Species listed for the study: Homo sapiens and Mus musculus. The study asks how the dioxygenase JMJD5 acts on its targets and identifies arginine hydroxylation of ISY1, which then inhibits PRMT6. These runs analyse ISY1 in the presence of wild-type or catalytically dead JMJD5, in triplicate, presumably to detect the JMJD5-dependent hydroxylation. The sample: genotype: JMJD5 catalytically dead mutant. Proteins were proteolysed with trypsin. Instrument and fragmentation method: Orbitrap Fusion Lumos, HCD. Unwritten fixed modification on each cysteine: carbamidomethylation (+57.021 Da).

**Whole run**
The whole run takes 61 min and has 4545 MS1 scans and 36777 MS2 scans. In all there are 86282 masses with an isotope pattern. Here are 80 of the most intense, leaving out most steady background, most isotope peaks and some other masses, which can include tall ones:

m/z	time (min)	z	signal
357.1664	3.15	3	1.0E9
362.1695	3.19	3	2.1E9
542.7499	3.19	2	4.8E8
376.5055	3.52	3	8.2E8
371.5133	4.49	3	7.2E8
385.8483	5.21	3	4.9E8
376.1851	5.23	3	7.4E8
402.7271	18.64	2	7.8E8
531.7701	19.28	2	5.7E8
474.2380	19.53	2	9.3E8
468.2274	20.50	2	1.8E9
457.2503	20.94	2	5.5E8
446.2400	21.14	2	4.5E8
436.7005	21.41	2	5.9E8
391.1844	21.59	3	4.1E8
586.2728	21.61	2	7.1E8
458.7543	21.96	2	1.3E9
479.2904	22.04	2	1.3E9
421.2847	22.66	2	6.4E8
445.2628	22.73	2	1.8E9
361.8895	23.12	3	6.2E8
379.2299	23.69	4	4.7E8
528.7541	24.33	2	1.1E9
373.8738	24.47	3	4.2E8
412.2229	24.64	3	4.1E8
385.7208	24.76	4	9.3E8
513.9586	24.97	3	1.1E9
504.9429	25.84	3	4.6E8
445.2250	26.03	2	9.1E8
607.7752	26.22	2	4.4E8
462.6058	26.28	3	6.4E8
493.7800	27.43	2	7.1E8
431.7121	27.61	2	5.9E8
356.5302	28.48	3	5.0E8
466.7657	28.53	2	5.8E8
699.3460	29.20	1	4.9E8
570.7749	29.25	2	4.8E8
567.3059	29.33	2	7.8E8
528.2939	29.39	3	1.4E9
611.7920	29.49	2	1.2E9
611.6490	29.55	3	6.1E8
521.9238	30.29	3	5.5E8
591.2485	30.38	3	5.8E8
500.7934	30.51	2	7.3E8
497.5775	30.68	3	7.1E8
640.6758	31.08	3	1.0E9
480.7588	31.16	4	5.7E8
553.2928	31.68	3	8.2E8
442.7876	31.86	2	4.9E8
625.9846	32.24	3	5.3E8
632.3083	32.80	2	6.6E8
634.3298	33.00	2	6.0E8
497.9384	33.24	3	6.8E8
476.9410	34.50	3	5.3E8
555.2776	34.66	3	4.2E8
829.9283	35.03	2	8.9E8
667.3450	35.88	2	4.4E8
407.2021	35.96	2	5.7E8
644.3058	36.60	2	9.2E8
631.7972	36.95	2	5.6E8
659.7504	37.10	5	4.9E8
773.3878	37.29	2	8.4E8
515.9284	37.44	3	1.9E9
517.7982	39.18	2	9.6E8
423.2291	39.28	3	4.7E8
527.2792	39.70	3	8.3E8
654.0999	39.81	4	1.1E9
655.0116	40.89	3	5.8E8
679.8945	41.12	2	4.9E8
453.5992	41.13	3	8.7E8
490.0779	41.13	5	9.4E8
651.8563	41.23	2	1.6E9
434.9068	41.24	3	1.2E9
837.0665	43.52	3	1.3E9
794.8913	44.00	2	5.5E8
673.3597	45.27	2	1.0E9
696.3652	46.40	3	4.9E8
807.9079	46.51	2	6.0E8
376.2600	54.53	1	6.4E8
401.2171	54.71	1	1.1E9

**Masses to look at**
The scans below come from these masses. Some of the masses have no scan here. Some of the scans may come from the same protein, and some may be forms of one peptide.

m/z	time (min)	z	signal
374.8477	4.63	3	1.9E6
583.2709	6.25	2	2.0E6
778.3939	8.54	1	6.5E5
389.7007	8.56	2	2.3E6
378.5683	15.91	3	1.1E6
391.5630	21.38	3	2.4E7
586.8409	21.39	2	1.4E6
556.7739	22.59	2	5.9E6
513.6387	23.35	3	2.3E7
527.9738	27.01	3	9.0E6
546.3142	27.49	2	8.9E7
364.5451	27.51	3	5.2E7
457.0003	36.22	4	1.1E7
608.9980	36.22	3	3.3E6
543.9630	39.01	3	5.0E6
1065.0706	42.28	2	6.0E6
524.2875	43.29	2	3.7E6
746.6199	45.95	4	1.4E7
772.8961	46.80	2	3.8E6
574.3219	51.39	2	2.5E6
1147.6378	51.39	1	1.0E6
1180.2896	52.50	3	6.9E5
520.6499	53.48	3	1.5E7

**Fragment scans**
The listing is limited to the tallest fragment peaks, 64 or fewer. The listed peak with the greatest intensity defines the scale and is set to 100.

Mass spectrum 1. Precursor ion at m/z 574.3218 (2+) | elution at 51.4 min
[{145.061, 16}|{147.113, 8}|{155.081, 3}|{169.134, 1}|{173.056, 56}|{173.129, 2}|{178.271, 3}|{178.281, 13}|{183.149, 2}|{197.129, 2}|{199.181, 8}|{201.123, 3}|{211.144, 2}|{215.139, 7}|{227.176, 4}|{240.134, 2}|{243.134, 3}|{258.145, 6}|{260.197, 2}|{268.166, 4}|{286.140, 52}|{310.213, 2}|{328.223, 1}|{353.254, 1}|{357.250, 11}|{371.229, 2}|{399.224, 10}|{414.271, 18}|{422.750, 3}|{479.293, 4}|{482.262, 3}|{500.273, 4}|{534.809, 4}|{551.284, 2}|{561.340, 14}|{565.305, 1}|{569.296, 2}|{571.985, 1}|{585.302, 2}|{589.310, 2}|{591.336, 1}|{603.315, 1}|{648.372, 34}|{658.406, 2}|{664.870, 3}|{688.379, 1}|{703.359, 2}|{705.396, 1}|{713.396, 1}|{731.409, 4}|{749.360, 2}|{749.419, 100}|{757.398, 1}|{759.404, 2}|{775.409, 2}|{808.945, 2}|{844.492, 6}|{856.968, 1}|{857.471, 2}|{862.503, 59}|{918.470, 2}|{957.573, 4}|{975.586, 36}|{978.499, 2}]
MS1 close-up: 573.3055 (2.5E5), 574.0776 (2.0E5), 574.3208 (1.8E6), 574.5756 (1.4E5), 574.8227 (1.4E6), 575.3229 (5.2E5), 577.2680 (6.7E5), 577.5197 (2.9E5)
Proposed sequence: (+43.01)-ELLTSFGPLK (probable, 90%)
Identified fragments: 147.11 y1; 260.20 y2; 357.25 y3; 414.27 y4; 561.34 y5; 648.37 y6; 749.42 y7; 862.50 y8; 975.59 y9; 173.06 b1; 286.14 b2; 399.22 b3; 500.27 b4; 731.41 y7-H2O; 844.49 y8-H2O; 422.75 y8-H2O++; 957.57 y9-H2O; 479.29 y9-H2O++; 482.26 b4-H2O; 569.30 b5-H2O; 145.06 a1; 258.15 a2; 371.23 a3; 155.08 internal GP; 183.15 internal PL-CO; 197.13 internal LT-H2O; 199.18 internal LL-CO; 211.14 internal PL; 215.14 internal LT; 227.18 internal LL; 268.17 internal GPL; 310.21 internal LLT-H2O; 328.22 internal LLT

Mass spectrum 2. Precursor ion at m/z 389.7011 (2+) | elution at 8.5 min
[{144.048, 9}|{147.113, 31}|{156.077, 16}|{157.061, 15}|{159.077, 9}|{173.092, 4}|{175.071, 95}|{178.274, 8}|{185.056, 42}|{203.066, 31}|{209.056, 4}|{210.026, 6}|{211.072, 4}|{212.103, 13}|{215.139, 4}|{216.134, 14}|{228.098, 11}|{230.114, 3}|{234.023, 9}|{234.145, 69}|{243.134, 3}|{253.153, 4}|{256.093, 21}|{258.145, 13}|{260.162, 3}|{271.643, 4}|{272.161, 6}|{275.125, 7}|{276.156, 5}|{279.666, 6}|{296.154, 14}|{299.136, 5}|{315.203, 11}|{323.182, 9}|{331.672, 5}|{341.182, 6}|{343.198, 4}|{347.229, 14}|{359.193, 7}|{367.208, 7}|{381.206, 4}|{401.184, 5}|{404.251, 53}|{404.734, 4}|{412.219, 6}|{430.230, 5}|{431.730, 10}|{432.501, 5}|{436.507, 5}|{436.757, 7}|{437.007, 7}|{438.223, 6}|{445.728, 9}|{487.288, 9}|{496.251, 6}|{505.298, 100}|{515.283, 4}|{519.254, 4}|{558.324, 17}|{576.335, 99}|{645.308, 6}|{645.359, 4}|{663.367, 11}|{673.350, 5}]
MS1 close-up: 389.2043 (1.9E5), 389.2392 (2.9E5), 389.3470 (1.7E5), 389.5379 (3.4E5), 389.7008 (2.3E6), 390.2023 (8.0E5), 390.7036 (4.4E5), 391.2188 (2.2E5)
Proposed sequence: DSATGLSK (secure, 99%)
Identified fragments: 147.11 y1; 234.15 y2; 347.23 y3; 404.25 y4; 505.30 y5; 253.15 y5++; 576.34 y6; 663.37 y7; 203.07 b2; 216.13 y2-H2O; 487.29 y5-H2O; 558.32 y6-H2O; 279.67 y6-H2O++; 645.36 y7-H2O; 323.18 y7-H2O++; 185.06 b2-H2O; 256.09 b3-H2O; 175.07 a2; 159.08 internal SA; 173.09 internal AT; 212.10 internal ATG-H2O; 230.11 internal ATG; 258.15 internal GLS; 272.16 internal TGL; 343.20 internal ATGL; 359.19 internal TGLS

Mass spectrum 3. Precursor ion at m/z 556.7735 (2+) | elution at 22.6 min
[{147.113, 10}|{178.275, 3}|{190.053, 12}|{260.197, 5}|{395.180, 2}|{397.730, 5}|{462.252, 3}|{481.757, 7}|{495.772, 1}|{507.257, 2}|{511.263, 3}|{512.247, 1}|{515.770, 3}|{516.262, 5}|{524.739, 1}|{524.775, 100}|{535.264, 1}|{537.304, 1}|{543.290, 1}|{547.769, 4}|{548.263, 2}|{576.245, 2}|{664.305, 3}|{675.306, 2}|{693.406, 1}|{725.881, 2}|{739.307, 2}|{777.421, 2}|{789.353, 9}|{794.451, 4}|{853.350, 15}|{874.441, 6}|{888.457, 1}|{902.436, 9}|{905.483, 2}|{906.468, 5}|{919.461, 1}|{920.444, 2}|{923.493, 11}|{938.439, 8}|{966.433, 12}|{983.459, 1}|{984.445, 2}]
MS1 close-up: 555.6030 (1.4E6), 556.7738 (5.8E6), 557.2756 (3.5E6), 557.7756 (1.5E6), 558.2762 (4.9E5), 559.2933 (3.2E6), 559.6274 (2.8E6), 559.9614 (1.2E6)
Proposed sequence: (+42.01)-M(+15.99)ETRYNLK (secure, 99%)
Identified fragments: 147.11 y1; 260.20 y2; 537.30 y4; 693.41 y5; 794.45 y6; 397.73 y6++; 923.49 y7; 462.25 y7++; 190.05 b1; 576.25 b4; 739.31 b5; 853.35 b6; 966.43 b7; 777.42 y6-NH3; 905.48 y7-H2O; 906.47 y7-NH3; 512.25 b4-CH4SO; 675.31 b5-CH4SO; 789.35 b6-CH4SO; 902.44 b7-CH4SO; 938.44 a7; 524.78 precursor-CH4SO++; 547.77 precursor-H2O++; 548.26 precursor-NH3++; 535.26 internal TRYN

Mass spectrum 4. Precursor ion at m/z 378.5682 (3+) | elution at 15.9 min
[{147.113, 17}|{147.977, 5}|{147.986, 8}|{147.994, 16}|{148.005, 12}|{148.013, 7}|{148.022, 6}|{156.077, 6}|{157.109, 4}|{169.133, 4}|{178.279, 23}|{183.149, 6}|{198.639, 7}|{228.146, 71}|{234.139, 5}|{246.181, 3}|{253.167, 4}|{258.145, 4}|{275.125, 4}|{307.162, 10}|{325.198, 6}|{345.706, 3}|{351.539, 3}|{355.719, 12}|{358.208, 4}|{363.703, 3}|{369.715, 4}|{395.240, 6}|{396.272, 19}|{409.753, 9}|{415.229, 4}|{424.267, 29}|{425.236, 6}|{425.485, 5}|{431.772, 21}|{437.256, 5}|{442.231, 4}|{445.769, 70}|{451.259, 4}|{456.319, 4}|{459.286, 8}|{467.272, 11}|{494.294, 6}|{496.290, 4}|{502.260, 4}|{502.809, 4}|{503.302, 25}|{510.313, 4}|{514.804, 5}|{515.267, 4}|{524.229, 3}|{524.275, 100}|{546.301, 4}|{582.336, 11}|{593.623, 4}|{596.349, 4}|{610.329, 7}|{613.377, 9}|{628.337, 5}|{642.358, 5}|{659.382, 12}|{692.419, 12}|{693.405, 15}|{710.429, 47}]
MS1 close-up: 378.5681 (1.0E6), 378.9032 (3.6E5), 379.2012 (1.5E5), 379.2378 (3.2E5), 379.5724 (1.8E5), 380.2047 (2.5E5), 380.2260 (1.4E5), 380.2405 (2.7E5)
Proposed sequence: RAPVPVRGGPK (secure, 99%)
Identified fragments: 147.11 y1; 358.21 y4; 613.38 y6; 710.43 y7; 355.72 y7++; 228.15 b2; 325.20 b3; 424.27 b4; 445.77 b9++; 494.29 b10++; 596.35 y6-NH3; 693.41 y7-NH3; 437.26 b9-NH3++; 396.27 a4; 467.27 internal PVRGG

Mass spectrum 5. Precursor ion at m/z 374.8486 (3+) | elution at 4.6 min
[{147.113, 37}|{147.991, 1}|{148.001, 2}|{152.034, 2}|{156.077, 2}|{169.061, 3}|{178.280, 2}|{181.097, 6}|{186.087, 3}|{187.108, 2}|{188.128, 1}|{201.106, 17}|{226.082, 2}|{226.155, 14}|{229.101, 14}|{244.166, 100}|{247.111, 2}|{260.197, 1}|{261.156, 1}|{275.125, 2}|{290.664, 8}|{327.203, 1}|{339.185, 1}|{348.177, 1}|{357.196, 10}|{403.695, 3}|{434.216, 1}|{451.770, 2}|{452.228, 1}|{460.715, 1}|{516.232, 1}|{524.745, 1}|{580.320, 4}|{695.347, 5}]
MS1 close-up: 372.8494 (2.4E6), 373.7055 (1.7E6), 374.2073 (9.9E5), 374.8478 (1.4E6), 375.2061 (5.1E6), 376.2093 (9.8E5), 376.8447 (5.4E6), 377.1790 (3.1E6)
Proposed sequence: GQNQDYRGGK (secure, 99%)
Identified fragments: 147.11 y1; 261.16 y3; 580.32 y5; 290.66 y5++; 695.35 y6; 348.18 y6++; 186.09 b2; 187.11 y2-NH3; 403.70 y7-NH3++; 460.72 y8-NH3++; 524.75 y9-NH3++; 169.06 b2-NH3; 434.22 internal YRGG

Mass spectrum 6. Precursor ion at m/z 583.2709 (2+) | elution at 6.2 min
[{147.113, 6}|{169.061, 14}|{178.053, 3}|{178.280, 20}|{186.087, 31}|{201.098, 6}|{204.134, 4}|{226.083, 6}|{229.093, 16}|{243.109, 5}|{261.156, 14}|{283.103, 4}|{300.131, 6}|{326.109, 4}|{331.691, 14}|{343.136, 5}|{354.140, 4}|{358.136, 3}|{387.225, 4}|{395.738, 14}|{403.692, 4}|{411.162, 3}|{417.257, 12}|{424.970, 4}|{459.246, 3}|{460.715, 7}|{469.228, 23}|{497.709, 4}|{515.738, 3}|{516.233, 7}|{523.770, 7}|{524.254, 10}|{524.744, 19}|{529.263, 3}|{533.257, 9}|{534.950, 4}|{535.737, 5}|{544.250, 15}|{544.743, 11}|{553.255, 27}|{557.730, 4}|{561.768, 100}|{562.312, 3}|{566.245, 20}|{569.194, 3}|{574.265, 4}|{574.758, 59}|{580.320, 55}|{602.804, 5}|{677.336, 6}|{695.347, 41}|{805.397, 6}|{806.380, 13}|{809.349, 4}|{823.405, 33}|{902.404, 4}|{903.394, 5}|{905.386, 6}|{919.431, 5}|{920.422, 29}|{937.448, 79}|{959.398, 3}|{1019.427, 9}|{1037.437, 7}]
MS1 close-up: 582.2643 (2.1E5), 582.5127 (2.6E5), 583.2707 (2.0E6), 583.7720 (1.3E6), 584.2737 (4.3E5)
Relative to scan 5, the neutral mass is about 43.00 Da heavier. Shared peaks include scan 5's y1, y3, y5 and y6. Moved by the same mass: scan 5's b2 to 229.09.
Proposed sequence: (+43.01)-GQNQDYRGGK (favoured, 75%)
Identified fragments: 147.11 y1; 204.13 y2; 261.16 y3; 417.26 y4; 580.32 y5; 695.35 y6; 823.41 y7; 937.45 y8; 469.23 y8++; 533.26 y9++; 229.09 b2; 343.14 b3; 905.39 b7; 1019.43 b9; 677.34 y6-H2O; 805.40 y7-H2O; 806.38 y7-NH3; 403.69 y7-NH3++; 919.43 y8-H2O; 920.42 y8-NH3; 460.72 y8-NH3++; 524.25 y9-H2O++; 524.74 y9-NH3++; 326.11 b3-NH3; 569.19 b5-NH3; 201.10 a2; 574.27 precursor-H2O++; 574.76 precursor-NH3++; 243.11 internal QN; 358.14 internal NQD

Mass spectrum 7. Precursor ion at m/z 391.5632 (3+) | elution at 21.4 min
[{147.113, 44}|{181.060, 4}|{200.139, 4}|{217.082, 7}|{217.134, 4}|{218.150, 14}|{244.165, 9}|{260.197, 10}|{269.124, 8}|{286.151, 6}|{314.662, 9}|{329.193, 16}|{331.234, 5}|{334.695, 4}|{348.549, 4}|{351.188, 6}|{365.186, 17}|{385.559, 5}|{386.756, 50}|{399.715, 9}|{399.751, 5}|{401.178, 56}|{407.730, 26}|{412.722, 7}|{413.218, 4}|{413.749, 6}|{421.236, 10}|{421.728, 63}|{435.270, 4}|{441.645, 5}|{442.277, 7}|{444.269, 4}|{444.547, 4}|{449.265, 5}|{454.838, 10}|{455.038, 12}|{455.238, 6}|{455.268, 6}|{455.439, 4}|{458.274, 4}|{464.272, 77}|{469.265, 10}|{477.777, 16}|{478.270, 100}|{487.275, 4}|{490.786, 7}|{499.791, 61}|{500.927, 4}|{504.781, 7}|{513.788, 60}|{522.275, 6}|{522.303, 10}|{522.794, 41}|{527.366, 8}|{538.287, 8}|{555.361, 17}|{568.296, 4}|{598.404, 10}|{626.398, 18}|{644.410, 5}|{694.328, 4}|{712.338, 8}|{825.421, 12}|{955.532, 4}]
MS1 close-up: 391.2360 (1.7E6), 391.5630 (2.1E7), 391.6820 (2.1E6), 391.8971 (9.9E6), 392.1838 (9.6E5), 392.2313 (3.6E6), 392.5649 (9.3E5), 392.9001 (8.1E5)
Proposed sequence: ERDARTLLAK (secure, 99%)
Identified fragments: 147.11 y1; 218.15 y2; 331.23 y3; 386.76 y7++; 444.27 y8++; 348.55 y9+++; 286.15 b2; 401.18 b3; 314.66 b5++; 365.19 b6++; 421.73 b7++; 955.53 b8; 478.27 b8++; 513.79 b9++; 200.14 y2-H2O; 269.12 b2-NH3; 712.34 b6-NH3; 825.42 b7-NH3; 412.72 b7-H2O++; 413.22 b7-NH3++; 469.27 b8-H2O++; 504.78 b9-H2O++; 385.56 precursor-H2O+++; 329.19 internal ART; 442.28 internal ARTL

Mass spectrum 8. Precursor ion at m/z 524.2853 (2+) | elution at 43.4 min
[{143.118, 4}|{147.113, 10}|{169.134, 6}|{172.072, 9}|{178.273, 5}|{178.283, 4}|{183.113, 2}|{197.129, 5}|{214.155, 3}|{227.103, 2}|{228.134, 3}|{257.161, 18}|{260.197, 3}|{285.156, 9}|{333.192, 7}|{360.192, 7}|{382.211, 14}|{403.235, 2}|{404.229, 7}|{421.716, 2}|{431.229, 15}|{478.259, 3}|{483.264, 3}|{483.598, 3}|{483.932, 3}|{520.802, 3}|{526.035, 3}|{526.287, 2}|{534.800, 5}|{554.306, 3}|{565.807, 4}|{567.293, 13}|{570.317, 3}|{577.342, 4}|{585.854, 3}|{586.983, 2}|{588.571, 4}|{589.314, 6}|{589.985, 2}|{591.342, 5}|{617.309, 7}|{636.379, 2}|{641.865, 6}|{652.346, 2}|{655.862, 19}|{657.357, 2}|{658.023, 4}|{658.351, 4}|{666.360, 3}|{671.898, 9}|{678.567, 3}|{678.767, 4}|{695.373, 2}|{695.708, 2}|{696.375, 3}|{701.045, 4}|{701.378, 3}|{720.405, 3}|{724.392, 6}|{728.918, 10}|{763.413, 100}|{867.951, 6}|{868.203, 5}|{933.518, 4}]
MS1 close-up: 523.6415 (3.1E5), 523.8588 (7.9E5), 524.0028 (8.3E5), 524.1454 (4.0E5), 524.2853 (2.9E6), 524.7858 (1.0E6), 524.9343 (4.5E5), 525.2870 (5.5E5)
Proposed sequence: (+43.01)-AGIPVYAWK (probable, 90%)
Identified fragments: 147.11 y1; 333.19 y2; 404.23 y3; 567.29 y4; 666.36 y5; 763.41 y6; 933.52 y8; 172.07 b2; 285.16 b3; 382.21 b4; 257.16 a3; 169.13 internal PV-CO; 197.13 internal PV; 360.19 internal PVY; 431.23 internal PVYA; 617.31 internal PVYAW

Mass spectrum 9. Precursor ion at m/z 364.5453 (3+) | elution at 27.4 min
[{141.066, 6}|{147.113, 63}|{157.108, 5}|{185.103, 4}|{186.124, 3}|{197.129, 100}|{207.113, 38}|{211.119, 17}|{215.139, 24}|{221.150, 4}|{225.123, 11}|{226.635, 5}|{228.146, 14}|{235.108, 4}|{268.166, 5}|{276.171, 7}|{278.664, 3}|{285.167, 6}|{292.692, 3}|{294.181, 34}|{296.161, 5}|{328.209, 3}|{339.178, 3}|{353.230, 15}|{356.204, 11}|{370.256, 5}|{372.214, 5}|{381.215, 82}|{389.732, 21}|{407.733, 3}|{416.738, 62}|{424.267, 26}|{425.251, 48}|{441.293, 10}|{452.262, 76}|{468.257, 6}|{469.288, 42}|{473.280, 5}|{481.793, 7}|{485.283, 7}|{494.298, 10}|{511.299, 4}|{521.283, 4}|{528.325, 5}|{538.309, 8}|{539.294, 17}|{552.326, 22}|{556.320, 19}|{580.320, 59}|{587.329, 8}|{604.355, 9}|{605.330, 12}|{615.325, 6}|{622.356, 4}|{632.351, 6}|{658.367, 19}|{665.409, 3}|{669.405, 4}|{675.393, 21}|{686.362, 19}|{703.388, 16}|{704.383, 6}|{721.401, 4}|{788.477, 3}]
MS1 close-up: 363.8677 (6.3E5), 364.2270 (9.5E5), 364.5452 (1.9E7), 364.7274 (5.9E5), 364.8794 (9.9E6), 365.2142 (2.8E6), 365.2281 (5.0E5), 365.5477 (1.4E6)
Proposed sequence: ELARQISFK (secure, 99%)
Identified fragments: 147.11 y1; 294.18 y2; 381.22 y3; 494.30 y4; 622.36 y5; 389.73 y6++; 425.25 y7++; 481.79 y8++; 276.17 y2-H2O; 605.33 y5-NH3; 416.74 y7-NH3++; 473.28 y8-NH3++; 225.12 b2-H2O; 296.16 b3-H2O; 452.26 b4-H2O; 226.64 b4-H2O++; 580.32 b5-H2O; 215.14 a2; 207.11 internal SF-CO; 228.15 internal AR; 235.11 internal SF; 285.17 internal RQ; 356.20 internal ARQ; 469.29 internal LARQ; 485.28 internal RQIS

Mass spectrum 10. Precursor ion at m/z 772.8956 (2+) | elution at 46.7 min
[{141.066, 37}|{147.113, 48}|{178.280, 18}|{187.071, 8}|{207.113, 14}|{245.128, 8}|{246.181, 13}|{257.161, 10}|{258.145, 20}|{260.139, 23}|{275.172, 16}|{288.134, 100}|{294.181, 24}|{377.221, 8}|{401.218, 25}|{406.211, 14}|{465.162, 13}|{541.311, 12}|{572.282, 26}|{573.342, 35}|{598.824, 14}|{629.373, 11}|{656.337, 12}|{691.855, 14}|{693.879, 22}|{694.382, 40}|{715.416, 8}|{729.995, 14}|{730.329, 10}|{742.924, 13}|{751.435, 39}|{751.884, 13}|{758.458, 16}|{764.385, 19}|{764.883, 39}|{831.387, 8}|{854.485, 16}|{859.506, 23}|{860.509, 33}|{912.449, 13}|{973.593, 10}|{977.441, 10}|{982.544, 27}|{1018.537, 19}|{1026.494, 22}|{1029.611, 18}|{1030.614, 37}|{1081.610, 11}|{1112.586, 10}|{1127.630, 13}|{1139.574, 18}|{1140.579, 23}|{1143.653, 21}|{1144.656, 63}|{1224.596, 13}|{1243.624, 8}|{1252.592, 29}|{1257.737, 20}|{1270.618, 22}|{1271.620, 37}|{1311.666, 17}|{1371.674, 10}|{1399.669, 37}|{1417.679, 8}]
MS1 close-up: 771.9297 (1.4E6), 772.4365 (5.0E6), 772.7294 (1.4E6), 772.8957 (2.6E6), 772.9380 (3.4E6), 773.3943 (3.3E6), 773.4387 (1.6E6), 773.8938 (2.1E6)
Proposed sequence: (+43.01)-DNGLRAIENLMQK (probable, 85%)
Identified fragments: 147.11 y1; 275.17 y2; 406.21 y3; 693.88 y12++; 912.45 b8; 1026.49 b9; 1139.57 b10; 1270.62 b11; 257.16 y2-H2O; 258.15 y2-NH3; 764.39 precursor-NH3++; 1140.58 b10 isotope

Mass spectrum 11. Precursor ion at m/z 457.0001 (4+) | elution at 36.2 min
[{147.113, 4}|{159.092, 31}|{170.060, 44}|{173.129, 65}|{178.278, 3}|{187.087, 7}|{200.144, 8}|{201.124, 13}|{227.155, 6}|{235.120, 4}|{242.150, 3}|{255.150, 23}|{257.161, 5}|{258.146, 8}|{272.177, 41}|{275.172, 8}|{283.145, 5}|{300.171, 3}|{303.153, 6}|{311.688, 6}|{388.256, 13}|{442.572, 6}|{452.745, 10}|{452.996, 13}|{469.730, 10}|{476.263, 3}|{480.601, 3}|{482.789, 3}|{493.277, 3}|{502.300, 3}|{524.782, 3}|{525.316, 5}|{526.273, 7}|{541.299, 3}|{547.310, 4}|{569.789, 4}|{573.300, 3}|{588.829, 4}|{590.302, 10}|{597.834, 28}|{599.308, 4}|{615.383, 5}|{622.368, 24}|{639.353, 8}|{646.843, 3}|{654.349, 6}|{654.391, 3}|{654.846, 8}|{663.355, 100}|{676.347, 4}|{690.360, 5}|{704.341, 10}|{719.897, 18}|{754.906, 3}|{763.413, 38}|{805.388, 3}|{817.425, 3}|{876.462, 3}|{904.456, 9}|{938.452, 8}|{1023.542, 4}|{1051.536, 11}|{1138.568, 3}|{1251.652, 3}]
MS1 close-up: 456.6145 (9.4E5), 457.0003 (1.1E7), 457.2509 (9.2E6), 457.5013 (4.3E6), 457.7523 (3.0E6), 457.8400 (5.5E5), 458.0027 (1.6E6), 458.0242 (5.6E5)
Proposed sequence: WISIMTERSVPHLQK (secure, 99%)
Identified fragments: 147.11 y1; 275.17 y2; 388.26 y3; 525.32 y4; 622.37 y5; 311.69 y5++; 482.79 y8++; 547.31 y9++; 597.83 y10++; 663.36 y11++; 442.57 y11+++; 719.90 y12++; 763.41 y13++; 300.17 b2; 257.16 y2-H2O; 258.15 y2-NH3; 588.83 y10-H2O++; 654.35 y11-H2O++; 654.85 y11-NH3++; 754.91 y13-NH3++; 272.18 a2; 452.75 precursor-NH3++++; 173.13 internal IS-CO; 201.12 internal IS; 235.12 internal PH; 242.15 internal LQ; 476.26 internal PHLQ; 159.09 W immonium; 453.00 precursor-NH3++++ isotope

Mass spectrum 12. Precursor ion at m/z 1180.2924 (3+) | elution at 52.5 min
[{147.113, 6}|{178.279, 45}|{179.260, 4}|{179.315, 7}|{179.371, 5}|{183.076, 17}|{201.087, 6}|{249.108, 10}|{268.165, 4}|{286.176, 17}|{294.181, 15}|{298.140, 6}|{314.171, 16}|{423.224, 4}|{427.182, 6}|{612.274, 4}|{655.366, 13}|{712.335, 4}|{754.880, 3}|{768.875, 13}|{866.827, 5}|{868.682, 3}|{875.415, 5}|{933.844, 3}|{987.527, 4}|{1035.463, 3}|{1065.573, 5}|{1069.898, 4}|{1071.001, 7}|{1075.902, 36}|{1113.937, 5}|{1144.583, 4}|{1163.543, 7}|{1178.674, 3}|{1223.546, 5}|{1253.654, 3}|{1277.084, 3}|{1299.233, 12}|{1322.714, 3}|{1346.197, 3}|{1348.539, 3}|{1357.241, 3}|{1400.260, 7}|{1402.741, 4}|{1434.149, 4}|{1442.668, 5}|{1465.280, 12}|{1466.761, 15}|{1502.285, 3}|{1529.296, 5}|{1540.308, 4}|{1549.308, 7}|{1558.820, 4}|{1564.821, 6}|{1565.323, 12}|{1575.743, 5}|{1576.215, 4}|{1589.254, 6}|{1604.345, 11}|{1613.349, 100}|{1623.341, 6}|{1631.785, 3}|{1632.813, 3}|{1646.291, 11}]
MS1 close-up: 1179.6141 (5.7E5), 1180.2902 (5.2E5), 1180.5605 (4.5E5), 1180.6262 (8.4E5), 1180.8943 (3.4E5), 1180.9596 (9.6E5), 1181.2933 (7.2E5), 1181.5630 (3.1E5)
Proposed sequence: (+42.01)-SAIPAEESDQLLIRPLGAGQEVGRSCIILEFK (probable, 90%)
Identified fragments: 147.11 y1; 294.18 y2; 423.22 y3; 987.53 y18++; 1065.57 y19++; 1299.23 y23++; 1400.26 y25++; 1529.30 y27++; 1564.82 y28++; 1613.35 y29++; 1075.90 y29+++; 201.09 b2; 314.17 b3; 1502.29 b28++; 1558.82 b29++; 1623.34 b30++; 1604.35 y29-H2O++; 183.08 b2-H2O; 286.18 a3; 268.17 internal PLG; 298.14 internal PAE; 427.18 internal PAEE; 1565.32 y28++ isotope

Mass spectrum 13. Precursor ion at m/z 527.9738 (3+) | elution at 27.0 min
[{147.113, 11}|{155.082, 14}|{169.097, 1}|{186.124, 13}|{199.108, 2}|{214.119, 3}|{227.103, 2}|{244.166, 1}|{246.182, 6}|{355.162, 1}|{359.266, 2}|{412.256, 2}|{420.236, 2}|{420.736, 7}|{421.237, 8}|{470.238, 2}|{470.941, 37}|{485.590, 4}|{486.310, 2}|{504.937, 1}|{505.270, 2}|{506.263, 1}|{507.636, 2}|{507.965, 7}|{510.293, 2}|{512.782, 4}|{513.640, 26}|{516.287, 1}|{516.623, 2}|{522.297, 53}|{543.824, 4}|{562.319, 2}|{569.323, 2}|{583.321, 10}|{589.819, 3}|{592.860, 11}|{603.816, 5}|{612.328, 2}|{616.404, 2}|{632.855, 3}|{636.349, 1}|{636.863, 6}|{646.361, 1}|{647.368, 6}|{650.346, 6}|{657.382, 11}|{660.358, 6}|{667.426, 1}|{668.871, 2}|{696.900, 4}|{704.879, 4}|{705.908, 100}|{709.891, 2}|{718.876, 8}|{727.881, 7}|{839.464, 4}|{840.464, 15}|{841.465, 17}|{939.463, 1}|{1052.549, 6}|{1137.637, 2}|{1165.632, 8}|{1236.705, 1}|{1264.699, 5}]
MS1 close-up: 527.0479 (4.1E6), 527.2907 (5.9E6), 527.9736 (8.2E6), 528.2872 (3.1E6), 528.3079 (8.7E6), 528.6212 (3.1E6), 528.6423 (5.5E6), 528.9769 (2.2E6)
Proposed sequence: (+43.01)-KPEQGQRVSGILVK (probable, 90%)
Identified fragments: 147.11 y1; 246.18 y2; 359.27 y3; 616.40 y6; 592.86 y11++; 657.38 y12++; 705.91 y13++; 470.94 y13+++; 612.33 b11++; 668.87 b12++; 696.90 y13-H2O++; 603.82 b11-NH3++; 660.36 b12-NH3++; 709.89 b13-NH3++; 522.30 precursor-NH3+++; 199.11 internal PE-CO; 227.10 internal PE; 355.16 internal PEQ

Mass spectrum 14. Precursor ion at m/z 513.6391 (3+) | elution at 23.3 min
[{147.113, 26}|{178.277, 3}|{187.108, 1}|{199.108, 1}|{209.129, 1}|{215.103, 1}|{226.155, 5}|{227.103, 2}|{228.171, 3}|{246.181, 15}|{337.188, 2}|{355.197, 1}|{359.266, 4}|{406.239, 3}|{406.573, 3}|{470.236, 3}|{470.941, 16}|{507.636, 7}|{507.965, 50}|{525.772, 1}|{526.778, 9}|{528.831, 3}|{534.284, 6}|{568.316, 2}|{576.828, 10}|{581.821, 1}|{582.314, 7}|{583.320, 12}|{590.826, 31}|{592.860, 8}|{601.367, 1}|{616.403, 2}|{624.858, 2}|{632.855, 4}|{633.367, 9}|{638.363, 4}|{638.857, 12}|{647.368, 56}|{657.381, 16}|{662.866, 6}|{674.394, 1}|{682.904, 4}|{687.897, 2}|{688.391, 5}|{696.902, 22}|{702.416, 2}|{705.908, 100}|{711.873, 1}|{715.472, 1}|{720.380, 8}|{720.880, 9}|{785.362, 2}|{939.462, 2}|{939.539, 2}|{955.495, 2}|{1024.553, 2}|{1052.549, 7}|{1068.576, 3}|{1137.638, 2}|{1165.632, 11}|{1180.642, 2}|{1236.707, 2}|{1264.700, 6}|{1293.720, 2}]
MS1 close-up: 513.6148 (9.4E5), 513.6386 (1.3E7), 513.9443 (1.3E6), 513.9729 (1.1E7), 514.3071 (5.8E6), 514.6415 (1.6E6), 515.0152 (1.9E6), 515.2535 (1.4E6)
Against scan 13, the neutral mass is about 43.00 Da lighter. Recurring here: scan 13's y1, y2, y3, y6, y11++, y12++, y13++ and y13+++. Moved by the same mass, divided by the ion's charge: scan 13's b11++ to 590.83, b12++ to 647.37.
Proposed sequence: KPEQGQRVSGILVK (secure, 99%)
Identified fragments: 147.11 y1; 246.18 y2; 359.27 y3; 616.40 y6; 715.47 y7; 528.83 y10++; 592.86 y11++; 657.38 y12++; 705.91 y13++; 470.94 y13+++; 226.16 b2; 355.20 b3; 534.28 b10++; 1180.64 b11; 590.83 b11++; 1293.72 b12; 647.37 b12++; 696.90 b13++; 228.17 y2-H2O; 209.13 b2-NH3; 337.19 b3-H2O; 525.77 b10-NH3++; 581.82 b11-H2O++; 582.31 b11-NH3++; 638.36 b12-H2O++; 638.86 b12-NH3++; 687.90 b13-H2O++; 688.39 b13-NH3++; 507.64 precursor-H2O+++; 507.97 precursor-NH3+++; 187.11 internal VS; 199.11 internal PE-CO; 227.10 internal PE

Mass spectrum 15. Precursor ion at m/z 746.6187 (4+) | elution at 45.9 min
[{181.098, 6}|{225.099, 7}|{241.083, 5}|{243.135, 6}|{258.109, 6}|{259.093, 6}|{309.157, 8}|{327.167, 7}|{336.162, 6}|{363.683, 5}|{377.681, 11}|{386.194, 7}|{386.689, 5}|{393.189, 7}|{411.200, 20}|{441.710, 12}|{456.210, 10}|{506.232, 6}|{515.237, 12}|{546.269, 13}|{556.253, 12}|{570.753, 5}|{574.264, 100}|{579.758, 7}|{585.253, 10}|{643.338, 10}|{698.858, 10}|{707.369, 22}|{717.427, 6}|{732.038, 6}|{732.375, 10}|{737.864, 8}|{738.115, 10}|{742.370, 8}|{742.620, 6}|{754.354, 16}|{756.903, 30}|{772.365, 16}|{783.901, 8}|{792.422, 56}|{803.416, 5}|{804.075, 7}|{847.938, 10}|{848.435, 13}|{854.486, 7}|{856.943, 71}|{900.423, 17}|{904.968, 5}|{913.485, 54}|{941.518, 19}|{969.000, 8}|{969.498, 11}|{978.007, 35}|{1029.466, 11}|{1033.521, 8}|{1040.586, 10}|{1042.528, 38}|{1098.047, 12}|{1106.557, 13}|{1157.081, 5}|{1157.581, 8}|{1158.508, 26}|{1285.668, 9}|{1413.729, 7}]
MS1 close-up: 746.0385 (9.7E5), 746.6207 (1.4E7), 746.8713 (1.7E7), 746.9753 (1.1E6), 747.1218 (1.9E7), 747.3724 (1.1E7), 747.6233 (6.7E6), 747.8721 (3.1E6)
Proposed sequence: HSSVYPTQEELEAVQNMVSHTERALK (secure, 99%)
Identified fragments: 717.43 y6; 854.49 y7; 941.52 y8; 1040.59 y9; 1285.67 y11; 643.34 y11++; 1413.73 y12; 707.37 y12++; 756.90 y13++; 792.42 y14++; 856.94 y15++; 913.49 y16++; 978.01 y17++; 1042.53 y18++; 1106.56 y19++; 1157.08 y20++; 804.08 y21+++; 225.10 b2; 411.20 b4; 574.26 b5; 336.16 b6++; 772.37 b7; 386.69 b7++; 900.42 b8; 1029.47 b9; 515.24 b9++; 1158.51 b10; 579.76 b10++; 698.86 y12-NH3++; 783.90 y14-NH3++; 847.94 y15-H2O++; 848.44 y15-NH3++; 904.97 y16-NH3++; 969.00 y17-H2O++; 969.50 y17-NH3++; 1033.52 y18-H2O++; 1098.05 y19-NH3++; 393.19 b4-H2O; 556.25 b5-H2O; 754.35 b7-H2O; 377.68 b7-H2O++; 441.71 b8-H2O++; 506.23 b9-H2O++; 570.75 b10-H2O++; 546.27 a5; 742.37 precursor-NH3++++; 241.08 internal EE-H2O; 243.14 internal EL; 258.11 internal QE; 259.09 internal EE; 309.16 internal PTQ-H2O; 327.17 internal PTQ; 456.21 internal PTQE; 585.25 internal PTQEE; 742.62 precursor-NH3++++ isotope; 1157.58 y20++ isotope

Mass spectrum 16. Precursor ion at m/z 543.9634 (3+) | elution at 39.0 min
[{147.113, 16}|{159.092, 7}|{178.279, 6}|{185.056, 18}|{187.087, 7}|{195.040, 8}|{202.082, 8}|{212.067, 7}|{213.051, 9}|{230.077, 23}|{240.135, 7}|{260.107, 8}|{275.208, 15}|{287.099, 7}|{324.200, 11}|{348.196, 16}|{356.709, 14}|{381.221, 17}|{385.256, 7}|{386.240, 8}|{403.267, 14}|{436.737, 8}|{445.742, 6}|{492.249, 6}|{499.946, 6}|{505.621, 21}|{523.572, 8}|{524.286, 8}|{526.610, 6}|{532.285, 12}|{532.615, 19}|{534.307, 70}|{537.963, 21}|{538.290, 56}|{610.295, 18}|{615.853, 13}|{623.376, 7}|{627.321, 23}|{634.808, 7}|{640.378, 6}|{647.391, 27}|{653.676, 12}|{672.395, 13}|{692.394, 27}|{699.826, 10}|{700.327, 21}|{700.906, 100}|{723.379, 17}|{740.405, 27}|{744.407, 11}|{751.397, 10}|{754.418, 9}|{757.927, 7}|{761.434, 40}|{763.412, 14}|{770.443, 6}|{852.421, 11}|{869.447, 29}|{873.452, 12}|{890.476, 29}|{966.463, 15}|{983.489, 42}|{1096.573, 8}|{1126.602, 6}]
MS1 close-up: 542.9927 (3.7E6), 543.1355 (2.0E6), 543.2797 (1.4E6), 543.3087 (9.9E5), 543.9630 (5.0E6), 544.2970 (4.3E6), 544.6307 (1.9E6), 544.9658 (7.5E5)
Proposed sequence: DNGLRAIENLMQKK (secure, 99%)
Identified fragments: 147.11 y1; 275.21 y2; 403.27 y3; 534.31 y4; 647.39 y5; 324.20 y5++; 761.43 y6; 381.22 y6++; 890.48 y7; 445.74 y7++; 615.85 y10++; 672.40 y11++; 700.91 y12++; 757.93 y13++; 505.62 y13+++; 230.08 b2; 287.10 b3; 627.32 b6; 740.41 b7; 869.45 b8; 983.49 b9; 492.25 b9++; 1096.57 b10; 385.26 y3-H2O; 386.24 y3-NH3; 744.41 y6-NH3; 873.45 y7-NH3; 436.74 y7-H2O++; 692.39 y12-NH3++; 212.07 b2-H2O; 213.05 b2-NH3; 610.30 b6-NH3; 723.38 b7-NH3; 852.42 b8-NH3; 966.46 b9-NH3; 202.08 a2; 537.96 precursor-H2O+++; 538.29 precursor-NH3+++; 260.11 internal MQ

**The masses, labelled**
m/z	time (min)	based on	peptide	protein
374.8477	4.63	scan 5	GQNQDYRGGK	NCL
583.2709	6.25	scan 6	(+43.01)-GQNQDYRGGK (uncertain)	NCL, if the peptide is right
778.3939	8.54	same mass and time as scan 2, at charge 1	DSATGLSK	U2AF2
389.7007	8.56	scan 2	DSATGLSK	U2AF2
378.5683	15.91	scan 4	RAPVPVRGGPK	ILF3
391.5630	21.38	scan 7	ERDARTLLAK	NCL
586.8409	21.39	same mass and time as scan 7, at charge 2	ERDARTLLAK	NCL
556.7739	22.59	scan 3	(+42.01)-M(+15.99)ETRYNLK	UBE2J1
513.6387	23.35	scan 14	KPEQGQRVSGILVK	CPSF3
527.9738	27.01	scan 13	(+43.01)-KPEQGQRVSGILVK	CPSF3
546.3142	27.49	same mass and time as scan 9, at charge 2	ELARQISFK	UBE2J1
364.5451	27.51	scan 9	ELARQISFK	UBE2J1
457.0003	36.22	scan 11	WISIMTERSVPHLQK	ANXA2 (or a close relative)
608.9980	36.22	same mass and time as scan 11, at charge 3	WISIMTERSVPHLQK	ANXA2 (or a close relative)
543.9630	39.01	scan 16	DNGLRAIENLMQKK	ZNG1B (or a close relative)
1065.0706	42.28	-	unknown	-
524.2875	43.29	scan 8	(+43.01)-AGIPVYAWK	AHCY
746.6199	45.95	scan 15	HSSVYPTQEELEAVQNMVSHTERALK	ILF3
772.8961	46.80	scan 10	(+43.01)-DNGLRAIENLMQK	ZNG1B (or a close relative)
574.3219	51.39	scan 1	(+43.01)-ELLTSFGPLK	U2AF2
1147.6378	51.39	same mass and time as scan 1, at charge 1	(+43.01)-ELLTSFGPLK	U2AF2
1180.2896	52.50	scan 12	(+42.01)-SAIPAEESDQLLIRPLGAGQEVGRSCIILEFK	CPSF3
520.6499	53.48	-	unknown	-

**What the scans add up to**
- Scans 1 and 2: 2 peptides of Splicing factor U2AF 65 kDa subunit (U2AF2, P26368). These scans cover residues 277-286 and 293-300 of its 475 residues.
- Scans 3 and 9: 2 peptides of Ubiquitin-conjugating enzyme E2 J1 (UBE2J1, Q9Y385). These scans cover residues 1-8 and 178-186 of its 318 residues.
- Scans 4 and 15: 2 peptides of Interleukin enhancer-binding factor 3 (ILF3, Q12906). These scans cover residues 18-43 and 603-613 of its 894 residues.
- Scans 5 and 7: 2 peptides of Nucleolin (NCL, P19338). These scans cover residues 389-398 and 468-477 of its 710 residues. Scan 6 may belong here too.
- Scans 10 and 16: 2 peptides of Zinc-regulated GTPase metalloprotein activator 1B (ZNG1B, Q8IUF1). These scans cover residues 114-127 of its 395 residues. Each could also come from a close relative.
- Scans 12, 13 and 14: 2 peptides of Cleavage and polyadenylation specificity factor subunit 3 (CPSF3, Q9UKF6). These scans cover residues 2-33 and 474-487 of its 684 residues.